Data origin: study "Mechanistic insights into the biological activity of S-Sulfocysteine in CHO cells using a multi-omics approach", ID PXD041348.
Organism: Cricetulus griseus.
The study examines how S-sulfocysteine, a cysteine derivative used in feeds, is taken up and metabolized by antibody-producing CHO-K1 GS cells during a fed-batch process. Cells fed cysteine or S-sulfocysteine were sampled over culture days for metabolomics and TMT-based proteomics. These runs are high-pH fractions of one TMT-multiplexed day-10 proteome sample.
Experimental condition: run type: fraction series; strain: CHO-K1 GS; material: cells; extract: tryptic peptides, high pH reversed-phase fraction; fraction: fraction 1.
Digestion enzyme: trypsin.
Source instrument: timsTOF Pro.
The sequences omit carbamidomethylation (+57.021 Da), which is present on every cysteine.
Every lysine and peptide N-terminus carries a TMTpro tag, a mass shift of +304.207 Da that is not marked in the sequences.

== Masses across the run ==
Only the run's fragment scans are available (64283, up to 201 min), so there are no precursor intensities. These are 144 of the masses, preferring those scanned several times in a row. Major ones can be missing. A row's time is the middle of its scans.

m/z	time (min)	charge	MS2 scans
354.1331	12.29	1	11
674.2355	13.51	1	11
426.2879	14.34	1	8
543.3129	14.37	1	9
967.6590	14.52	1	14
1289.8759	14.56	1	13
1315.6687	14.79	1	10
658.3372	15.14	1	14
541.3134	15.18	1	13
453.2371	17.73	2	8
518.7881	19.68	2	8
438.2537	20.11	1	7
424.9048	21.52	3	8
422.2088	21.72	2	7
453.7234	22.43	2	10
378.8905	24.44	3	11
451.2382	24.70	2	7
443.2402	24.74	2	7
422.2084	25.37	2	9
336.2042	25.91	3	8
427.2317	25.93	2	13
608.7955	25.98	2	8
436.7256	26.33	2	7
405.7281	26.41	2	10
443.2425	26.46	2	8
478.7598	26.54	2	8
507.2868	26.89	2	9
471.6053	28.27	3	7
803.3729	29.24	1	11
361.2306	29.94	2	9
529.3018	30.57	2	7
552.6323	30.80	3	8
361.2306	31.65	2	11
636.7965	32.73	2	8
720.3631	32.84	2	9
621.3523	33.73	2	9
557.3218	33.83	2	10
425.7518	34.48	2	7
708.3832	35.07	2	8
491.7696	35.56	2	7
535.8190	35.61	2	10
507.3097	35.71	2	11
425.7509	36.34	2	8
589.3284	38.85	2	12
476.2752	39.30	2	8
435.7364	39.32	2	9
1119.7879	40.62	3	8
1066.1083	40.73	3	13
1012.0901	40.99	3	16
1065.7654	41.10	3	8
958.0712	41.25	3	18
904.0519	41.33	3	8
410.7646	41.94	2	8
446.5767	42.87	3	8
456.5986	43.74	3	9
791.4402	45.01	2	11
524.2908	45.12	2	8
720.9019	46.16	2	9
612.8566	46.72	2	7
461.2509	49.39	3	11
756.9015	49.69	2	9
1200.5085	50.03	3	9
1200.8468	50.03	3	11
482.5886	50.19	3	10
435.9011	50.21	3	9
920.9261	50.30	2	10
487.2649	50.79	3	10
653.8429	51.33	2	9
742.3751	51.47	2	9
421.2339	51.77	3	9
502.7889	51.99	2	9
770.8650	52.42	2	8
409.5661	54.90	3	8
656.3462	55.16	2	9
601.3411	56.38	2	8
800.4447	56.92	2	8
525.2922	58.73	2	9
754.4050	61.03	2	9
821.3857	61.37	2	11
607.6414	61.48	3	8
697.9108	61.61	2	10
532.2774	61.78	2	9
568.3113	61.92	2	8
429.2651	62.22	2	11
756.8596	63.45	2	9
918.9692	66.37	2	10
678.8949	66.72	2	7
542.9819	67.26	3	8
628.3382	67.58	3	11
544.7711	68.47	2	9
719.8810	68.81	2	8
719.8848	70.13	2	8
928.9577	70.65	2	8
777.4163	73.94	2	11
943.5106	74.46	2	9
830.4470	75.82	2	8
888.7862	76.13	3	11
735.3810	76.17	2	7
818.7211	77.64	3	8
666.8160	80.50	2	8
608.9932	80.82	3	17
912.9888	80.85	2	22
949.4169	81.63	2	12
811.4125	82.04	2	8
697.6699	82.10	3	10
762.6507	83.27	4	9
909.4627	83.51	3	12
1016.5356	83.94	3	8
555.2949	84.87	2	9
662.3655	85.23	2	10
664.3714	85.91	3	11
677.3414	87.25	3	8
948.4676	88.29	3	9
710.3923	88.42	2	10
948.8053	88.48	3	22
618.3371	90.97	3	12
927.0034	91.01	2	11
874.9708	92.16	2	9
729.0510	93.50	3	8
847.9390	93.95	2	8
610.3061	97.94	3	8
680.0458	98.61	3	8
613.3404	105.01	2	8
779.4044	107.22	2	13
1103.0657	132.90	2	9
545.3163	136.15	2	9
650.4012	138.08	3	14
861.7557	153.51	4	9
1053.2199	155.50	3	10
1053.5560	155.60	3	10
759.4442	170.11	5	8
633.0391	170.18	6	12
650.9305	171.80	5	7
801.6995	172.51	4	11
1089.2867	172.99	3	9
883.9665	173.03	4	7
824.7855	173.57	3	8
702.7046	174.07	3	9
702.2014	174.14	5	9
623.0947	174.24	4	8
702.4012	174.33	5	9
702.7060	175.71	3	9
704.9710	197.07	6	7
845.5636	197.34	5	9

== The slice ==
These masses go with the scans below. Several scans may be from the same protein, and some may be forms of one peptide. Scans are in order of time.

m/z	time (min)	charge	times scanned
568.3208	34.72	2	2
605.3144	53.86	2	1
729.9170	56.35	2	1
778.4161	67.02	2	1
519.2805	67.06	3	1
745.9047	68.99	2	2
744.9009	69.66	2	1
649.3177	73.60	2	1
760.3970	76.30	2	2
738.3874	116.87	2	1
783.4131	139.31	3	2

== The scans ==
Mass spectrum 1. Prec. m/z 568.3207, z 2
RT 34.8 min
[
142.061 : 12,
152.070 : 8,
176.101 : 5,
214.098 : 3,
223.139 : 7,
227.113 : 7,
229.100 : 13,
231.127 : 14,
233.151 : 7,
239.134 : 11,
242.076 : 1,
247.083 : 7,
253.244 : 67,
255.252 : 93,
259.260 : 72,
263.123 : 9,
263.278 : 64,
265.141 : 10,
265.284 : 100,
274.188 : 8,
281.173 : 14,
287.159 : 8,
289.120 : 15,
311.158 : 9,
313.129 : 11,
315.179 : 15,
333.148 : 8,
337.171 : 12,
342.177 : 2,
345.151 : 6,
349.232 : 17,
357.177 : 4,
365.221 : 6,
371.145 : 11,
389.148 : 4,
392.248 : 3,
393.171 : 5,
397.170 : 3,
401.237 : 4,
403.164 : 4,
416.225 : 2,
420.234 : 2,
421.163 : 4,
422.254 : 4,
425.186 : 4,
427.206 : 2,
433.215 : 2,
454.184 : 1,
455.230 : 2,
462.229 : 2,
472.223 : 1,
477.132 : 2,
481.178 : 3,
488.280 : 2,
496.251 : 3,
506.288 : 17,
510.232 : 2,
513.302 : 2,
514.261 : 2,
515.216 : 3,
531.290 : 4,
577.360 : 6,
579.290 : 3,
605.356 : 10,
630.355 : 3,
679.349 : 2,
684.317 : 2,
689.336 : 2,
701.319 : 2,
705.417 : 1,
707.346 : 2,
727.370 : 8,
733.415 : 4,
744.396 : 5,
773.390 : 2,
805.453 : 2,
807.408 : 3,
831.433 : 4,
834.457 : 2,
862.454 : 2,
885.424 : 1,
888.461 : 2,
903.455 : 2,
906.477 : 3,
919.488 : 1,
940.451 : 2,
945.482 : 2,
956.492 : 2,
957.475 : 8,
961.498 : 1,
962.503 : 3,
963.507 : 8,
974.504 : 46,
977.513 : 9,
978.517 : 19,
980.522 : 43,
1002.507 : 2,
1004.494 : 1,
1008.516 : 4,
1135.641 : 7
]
Putative peptide: SNVQEVR - likely
Source protein: Serine/threonine-protein phosphatase (I79_005760, G3H627), if the peptide is right
Peak labels: 274.19 (y2) | 531.29 (y4) | 630.36 (y5) | 744.40 (y6) | 392.25 (b1) | 506.29 (b2) | 605.36 (b3) | 733.42 (b4) | 862.45 (b5) | 514.26 (y4-NH3) | 727.37 (y6-NH3) | 488.28 (b2-H2O) | 577.36 (a3) | 705.42 (a4) | 834.46 (a5) | 1135.64 (parent)

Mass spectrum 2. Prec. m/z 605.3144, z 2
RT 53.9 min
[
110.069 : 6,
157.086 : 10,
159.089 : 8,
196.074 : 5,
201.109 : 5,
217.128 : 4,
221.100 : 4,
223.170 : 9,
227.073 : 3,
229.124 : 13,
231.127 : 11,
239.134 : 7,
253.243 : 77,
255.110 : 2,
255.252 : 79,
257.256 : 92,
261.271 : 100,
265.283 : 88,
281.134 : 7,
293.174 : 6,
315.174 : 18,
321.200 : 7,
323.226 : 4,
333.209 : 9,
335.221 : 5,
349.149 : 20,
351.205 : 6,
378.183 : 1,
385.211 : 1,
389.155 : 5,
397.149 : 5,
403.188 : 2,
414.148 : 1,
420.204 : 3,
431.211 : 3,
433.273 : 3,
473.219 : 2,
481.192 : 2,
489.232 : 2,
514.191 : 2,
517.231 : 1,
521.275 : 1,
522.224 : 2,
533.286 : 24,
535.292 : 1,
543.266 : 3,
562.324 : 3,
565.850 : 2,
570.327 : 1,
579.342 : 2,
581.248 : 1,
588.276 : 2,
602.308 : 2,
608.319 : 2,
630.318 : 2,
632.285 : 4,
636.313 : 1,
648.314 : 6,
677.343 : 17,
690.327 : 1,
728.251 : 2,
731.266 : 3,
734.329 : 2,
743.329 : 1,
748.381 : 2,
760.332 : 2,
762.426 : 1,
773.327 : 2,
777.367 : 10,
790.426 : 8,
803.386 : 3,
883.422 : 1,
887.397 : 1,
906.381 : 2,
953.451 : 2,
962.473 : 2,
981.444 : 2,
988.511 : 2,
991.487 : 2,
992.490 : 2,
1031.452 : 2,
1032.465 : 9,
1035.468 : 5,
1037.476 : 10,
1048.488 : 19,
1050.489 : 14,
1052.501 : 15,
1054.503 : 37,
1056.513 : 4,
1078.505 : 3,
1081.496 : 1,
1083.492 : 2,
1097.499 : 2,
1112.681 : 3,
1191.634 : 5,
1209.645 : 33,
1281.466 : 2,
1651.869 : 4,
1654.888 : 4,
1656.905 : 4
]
Putative peptide: QEDIMNR - probable
Source protein: Nuclear pore complex protein Nup88 isoform X2 (Nup88, A0A8C2QGG9)
Peak labels: 420.20 (y3) | 533.29 (y4) | 648.31 (y5) | 433.27 (b1) | 677.34 (b3) | 790.43 (b4) | 760.33 (y6-NH3)

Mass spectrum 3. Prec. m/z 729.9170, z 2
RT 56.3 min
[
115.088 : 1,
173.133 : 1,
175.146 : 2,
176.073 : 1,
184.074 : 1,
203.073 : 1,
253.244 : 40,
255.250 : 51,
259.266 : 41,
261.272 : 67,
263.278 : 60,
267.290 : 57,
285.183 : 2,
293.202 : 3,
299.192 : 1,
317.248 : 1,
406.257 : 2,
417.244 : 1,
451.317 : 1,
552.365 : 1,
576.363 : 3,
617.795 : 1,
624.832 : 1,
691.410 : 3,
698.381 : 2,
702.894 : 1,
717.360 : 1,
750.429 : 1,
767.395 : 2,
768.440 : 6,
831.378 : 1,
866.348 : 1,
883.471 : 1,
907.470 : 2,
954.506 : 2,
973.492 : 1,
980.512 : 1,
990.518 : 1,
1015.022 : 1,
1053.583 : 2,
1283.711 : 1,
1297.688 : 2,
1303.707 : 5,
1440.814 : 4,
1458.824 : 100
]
Putative peptide: TVADSETK - probable
Source protein: Amino acid transporter (GLAST, B0YIF5)
Peak labels: 451.32 (y1) | 552.37 (y2) | 768.44 (y4) | 883.47 (y5) | 954.51 (y6) | 1053.58 (y7) | 406.26 (b1) | 576.36 (b3) | 907.47 (b6) | 750.43 (y4-H2O) | 990.52 (b7-H2O) | 1458.82 (parent)

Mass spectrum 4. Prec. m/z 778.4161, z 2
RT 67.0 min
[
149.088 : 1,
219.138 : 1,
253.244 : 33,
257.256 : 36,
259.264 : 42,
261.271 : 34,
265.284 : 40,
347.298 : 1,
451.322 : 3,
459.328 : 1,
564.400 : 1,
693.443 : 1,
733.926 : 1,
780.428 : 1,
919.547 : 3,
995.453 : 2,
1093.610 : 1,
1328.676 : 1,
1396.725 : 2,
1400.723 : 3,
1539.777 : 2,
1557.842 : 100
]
Putative peptide: NPEAEEMK - possible
Source protein: CUE domain containing 2 (Cuedc2, A0A061IC25), if the peptide is right
Peak labels: 451.32 (y1)

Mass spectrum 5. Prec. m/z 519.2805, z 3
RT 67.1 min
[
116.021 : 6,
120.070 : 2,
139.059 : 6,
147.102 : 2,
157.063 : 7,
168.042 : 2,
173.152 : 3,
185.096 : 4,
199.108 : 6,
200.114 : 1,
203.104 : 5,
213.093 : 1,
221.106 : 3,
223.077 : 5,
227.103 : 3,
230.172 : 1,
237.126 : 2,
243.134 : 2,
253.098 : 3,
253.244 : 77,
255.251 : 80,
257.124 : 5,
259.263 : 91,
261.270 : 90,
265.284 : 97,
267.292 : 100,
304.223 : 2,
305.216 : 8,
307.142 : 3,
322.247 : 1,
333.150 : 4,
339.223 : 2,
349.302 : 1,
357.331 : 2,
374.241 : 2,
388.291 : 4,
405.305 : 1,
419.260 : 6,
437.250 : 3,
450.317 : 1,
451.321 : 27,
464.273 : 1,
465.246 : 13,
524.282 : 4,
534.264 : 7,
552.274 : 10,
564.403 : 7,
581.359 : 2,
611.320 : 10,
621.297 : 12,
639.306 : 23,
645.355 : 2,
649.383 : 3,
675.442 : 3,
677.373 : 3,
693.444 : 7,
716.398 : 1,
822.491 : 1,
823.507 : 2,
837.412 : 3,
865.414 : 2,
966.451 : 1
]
Putative peptide: NPEAEEMK - probable
Source protein: CUE domain containing 2 (Cuedc2, A0A061IC25)
Peak labels: 451.32 (y1) | 419.26 (b1) | 645.36 (b3) | 716.40 (b4) | 305.22 (intact tag)

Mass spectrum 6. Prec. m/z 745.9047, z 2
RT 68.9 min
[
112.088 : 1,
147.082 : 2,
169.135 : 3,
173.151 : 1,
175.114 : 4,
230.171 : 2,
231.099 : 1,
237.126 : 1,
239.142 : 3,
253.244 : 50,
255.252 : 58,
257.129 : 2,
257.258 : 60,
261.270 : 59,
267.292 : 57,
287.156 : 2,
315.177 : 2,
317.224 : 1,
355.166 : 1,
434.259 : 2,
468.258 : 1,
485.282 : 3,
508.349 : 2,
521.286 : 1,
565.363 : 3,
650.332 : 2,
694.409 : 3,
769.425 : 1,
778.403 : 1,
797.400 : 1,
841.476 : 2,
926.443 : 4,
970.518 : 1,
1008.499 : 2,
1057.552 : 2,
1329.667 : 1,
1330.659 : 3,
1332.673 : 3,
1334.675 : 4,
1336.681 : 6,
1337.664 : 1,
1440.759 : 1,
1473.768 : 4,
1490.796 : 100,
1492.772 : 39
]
Putative peptide: ESEFEGGK - probable
Source protein: Nuclear pore complex protein Nup88 isoform X2 (Nup88, A0A8C2QGG9)
Peak labels: 565.36 (y3) | 694.41 (y4) | 841.48 (y5) | 970.52 (y6) | 1057.55 (y7) | 434.26 (b1) | 521.29 (b2) | 650.33 (b3) | 797.40 (b4) | 926.44 (b5) | 1490.80 (parent)

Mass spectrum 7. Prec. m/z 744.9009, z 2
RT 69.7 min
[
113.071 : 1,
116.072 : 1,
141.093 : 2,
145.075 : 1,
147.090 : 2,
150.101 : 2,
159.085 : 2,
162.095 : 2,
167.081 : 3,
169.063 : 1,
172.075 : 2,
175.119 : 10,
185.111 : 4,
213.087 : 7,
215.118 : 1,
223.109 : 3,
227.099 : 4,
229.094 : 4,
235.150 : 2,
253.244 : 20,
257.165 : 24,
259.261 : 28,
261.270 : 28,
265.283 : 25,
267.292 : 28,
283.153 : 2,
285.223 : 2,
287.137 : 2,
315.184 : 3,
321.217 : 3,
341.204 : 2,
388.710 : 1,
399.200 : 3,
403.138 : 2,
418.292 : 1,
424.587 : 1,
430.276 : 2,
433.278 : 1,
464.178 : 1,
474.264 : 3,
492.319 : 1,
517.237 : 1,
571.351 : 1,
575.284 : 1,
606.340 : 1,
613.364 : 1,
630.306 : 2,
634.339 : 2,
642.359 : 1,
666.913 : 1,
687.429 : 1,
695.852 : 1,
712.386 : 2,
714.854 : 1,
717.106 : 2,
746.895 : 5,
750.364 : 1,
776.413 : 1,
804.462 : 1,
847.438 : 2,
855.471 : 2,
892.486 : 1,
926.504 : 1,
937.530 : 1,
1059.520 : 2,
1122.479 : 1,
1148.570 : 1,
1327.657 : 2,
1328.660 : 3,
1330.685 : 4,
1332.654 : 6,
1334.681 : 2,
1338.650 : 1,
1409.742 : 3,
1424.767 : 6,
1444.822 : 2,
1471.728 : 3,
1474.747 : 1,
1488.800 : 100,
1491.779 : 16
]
Putative peptide: EEAAAAPDLAAR - probable
Source protein: General receptor for phosphoinositides 1-associated scaffold protein (I79_023773, G3IIU4)
Peak labels: 175.12 (y1) | 430.28 (y4) | 642.36 (y6) | 855.47 (y9) | 926.50 (y10) | 634.34 (b3) | 776.41 (b5) | 847.44 (b6) | 1059.52 (b8) | 606.34 (a3) | 1488.80 (parent)

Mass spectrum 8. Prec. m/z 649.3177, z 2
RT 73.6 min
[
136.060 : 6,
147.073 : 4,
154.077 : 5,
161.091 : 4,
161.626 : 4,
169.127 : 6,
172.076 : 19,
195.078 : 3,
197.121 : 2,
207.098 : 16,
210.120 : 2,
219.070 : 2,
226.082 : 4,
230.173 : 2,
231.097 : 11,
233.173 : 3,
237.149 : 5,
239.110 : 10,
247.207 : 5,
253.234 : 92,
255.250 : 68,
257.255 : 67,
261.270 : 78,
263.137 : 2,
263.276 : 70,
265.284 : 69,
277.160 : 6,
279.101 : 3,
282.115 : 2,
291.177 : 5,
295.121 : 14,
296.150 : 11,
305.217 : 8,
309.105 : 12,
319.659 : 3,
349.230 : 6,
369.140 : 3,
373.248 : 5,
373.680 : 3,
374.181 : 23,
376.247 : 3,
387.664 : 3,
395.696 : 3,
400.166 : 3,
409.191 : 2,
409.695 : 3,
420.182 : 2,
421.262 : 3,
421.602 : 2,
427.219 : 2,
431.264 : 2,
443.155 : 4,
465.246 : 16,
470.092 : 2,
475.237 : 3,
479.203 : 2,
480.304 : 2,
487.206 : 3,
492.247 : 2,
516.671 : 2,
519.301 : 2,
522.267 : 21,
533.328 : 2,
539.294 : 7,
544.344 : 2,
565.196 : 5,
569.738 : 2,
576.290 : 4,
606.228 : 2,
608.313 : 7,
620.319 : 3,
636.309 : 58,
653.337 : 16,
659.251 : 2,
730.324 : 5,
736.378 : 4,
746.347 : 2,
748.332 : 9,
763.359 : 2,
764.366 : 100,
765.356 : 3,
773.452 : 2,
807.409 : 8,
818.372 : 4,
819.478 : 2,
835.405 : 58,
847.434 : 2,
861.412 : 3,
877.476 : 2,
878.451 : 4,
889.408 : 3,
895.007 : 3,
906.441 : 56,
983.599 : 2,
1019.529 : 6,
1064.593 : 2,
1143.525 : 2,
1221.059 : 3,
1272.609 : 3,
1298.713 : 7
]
Putative peptide: CGNQAAIME - probable
Source protein: Serine/threonine-protein phosphatase (I79_005760, G3H627)
Peak labels: 279.10 (y2) | 465.25 (b1) | 522.27 (b2) | 636.31 (b3) | 764.37 (b4) | 835.41 (b5) | 906.44 (b6) | 1019.53 (b7) | 818.37 (b5-NH3) | 889.41 (b6-NH3) | 608.31 (a3) | 736.38 (a4) | 807.41 (a5) | 878.45 (a6) | 305.22 (intact tag)

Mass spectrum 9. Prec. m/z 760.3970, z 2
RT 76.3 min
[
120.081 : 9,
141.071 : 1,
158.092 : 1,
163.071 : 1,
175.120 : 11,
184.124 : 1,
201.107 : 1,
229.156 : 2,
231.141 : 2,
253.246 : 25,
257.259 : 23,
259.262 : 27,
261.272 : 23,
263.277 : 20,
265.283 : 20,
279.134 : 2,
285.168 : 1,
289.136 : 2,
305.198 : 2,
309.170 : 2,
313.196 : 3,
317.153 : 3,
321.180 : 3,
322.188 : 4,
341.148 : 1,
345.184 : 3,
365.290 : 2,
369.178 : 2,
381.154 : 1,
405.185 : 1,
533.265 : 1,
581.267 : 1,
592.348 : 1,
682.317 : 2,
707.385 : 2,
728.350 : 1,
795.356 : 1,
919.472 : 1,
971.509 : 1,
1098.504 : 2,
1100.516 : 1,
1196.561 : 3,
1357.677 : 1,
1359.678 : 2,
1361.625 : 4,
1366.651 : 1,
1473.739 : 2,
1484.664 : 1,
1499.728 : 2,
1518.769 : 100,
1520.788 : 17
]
Putative peptide: EDAEVAESPLR - probable
Source protein: Nuclear pore complex protein Nup88 isoform X2 (Nup88, A0A8C2QGG9)
Peak labels: 175.12 (y1) | 971.51 (y9) | 919.47 (b6) | 158.09 (y1-NH3)
Probable second peptide in the scan: DITSDTSGDFR/2 at m/z 759.37, with 322.19 (y2) | 581.27 (y5) | 682.32 (y6) | 1098.50 (y10) | 1196.56 (b9)

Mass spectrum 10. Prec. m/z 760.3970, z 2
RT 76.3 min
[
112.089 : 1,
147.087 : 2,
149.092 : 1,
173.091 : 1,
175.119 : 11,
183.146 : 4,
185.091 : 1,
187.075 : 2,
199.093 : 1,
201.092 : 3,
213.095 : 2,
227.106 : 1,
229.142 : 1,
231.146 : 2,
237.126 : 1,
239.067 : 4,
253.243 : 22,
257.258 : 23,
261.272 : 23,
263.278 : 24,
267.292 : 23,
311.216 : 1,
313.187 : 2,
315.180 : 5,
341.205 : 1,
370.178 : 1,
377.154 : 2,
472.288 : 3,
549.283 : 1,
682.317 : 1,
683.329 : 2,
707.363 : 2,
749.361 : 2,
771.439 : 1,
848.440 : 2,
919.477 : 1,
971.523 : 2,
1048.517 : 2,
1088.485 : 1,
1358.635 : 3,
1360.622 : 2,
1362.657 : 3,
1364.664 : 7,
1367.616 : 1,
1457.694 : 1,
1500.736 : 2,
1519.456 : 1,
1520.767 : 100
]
Same precursor as scan 9 and at about the same time. Recurring here: scan 9's b6, y1 and y9.
Putative peptide: EDAEVAESPLR - probable
Source protein: Nuclear pore complex protein Nup88 isoform X2 (Nup88, A0A8C2QGG9)
Peak labels: 175.12 (y1) | 472.29 (y4) | 771.44 (y7) | 971.52 (y9) | 549.28 (b2) | 749.36 (b4) | 848.44 (b5) | 919.48 (b6) | 1048.52 (b7) | 112.09 (imm(R-NH3))

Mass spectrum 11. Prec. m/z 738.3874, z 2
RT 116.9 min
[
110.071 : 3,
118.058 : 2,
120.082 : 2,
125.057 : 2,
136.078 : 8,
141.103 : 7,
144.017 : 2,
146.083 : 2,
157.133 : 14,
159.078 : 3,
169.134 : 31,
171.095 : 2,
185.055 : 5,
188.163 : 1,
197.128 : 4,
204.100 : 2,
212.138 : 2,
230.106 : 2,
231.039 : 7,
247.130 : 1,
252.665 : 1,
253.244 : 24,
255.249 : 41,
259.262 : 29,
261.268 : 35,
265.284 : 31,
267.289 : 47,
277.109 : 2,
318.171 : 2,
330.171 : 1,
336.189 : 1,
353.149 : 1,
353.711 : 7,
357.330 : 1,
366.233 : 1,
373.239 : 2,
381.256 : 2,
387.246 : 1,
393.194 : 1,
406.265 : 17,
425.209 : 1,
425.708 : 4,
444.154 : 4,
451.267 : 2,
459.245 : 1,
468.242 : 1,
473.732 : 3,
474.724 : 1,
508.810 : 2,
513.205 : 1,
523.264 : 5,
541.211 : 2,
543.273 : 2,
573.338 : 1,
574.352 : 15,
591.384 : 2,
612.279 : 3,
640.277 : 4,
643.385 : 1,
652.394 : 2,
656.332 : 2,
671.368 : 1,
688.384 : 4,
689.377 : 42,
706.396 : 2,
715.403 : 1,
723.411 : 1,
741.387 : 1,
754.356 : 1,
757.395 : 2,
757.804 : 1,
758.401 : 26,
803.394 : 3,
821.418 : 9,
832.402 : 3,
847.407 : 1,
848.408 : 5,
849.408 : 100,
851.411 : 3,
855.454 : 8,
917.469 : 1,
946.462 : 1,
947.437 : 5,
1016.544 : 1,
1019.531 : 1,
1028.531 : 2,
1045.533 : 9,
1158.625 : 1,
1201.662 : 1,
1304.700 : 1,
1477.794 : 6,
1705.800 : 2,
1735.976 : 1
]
Putative peptide: TPADCPVIAID - confident
Source protein: Endoplasmic reticulum resident protein 44 (Erp44, A0A8C2MU28)
Peak labels: 247.13 (y2) | 318.17 (y3) | 406.27 (b1) | 574.35 (b3) | 689.38 (b4) | 849.41 (b5) | 946.46 (b6) | 1045.53 (b7) | 1158.63 (b8) | 671.37 (b4-H2O) | 821.42 (a5) | 444.15 (int PADC) | 541.21 (int PADCP) | 640.28 (int PADCPV)

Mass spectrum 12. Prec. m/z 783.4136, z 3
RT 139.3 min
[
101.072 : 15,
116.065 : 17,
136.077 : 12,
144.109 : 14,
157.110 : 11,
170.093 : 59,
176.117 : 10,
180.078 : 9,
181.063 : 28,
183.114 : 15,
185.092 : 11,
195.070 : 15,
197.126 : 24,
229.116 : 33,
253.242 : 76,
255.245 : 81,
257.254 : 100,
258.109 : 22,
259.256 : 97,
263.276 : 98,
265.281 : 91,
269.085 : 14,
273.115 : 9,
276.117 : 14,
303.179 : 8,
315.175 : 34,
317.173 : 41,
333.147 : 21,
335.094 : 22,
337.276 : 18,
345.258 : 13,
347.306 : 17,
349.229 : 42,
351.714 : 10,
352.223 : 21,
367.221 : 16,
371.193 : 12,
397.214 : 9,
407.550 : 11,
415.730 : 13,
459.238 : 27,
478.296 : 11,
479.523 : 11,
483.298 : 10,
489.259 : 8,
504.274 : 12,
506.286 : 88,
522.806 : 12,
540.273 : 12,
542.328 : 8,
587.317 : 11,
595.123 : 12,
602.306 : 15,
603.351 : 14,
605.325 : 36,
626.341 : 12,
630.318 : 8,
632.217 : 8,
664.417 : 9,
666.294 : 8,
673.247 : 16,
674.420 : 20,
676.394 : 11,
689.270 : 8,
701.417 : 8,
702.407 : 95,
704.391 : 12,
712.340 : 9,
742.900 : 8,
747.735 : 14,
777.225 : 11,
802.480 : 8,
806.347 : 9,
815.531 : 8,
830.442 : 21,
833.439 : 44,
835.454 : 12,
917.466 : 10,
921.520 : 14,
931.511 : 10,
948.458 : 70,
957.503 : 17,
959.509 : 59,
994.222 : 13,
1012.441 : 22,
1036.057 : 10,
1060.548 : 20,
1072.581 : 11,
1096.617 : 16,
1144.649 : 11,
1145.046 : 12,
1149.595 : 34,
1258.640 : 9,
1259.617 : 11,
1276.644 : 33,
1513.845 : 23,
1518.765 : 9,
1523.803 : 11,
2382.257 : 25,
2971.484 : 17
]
Putative peptide: SNPVQEIQSIDEVTTLDR - confident
Source protein: Endoplasmic reticulum resident protein 44 (Erp44, A0A8C2MU28)
Peak labels: 504.27 (y4) | 605.33 (y5) | 704.39 (y6) | 833.44 (y7) | 948.46 (y8) | 1276.64 (y11) | 1518.77 (y13) | 506.29 (b2) | 603.35 (b3) | 702.41 (b4) | 959.51 (b6) | 1072.58 (b7) | 273.12 (y2-NH3) | 587.32 (y5-H2O) | 1258.64 (y11-H2O) | 1259.62 (y11-NH3) | 630.32 (y11-NH3^2) | 489.26 (b2-NH3) | 478.30 (a2) | 931.51 (a6) | 371.19 (int QEI) | 101.07 (imm(Q))

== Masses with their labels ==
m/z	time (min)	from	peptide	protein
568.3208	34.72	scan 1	SNVQEVR (uncertain)	Serine/threonine-protein phosphatase (G3H627), if the peptide is right
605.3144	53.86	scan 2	QEDIMNR	Nup88
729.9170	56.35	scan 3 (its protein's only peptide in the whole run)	TVADSETK	GLAST (rests on one peptide)
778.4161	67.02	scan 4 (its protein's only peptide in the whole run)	NPEAEEMK (uncertain)	Cuedc2, if the peptide is right (rests on one peptide)
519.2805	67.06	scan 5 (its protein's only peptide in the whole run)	NPEAEEMK	Cuedc2 (rests on one peptide)
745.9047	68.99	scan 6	ESEFEGGK	Nup88
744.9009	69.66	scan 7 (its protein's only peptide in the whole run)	EEAAAAPDLAAR	General receptor for phosphoinositides 1-associated scaffold protein (G3IIU4) (rests on one peptide)
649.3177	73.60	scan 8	CGNQAAIME	Serine/threonine-protein phosphatase (G3H627)
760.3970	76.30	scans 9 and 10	EDAEVAESPLR	Nup88
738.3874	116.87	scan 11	TPADCPVIAID	Erp44
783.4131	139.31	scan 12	SNPVQEIQSIDEVTTLDR	Erp44

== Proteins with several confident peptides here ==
- Scans 2, 6, 9 and 10: 3 peptides of Nuclear pore complex protein Nup88 isoform X2 (Nup88, A0A8C2QGG9). These scans cover residues 150-157, 517-527 and 640-646 of its 748 residues.
- Scans 11 and 12: 2 peptides of Endoplasmic reticulum resident protein 44 (Erp44, A0A8C2MU28). These scans cover residues 141-158 and 314-324 of its 406 residues.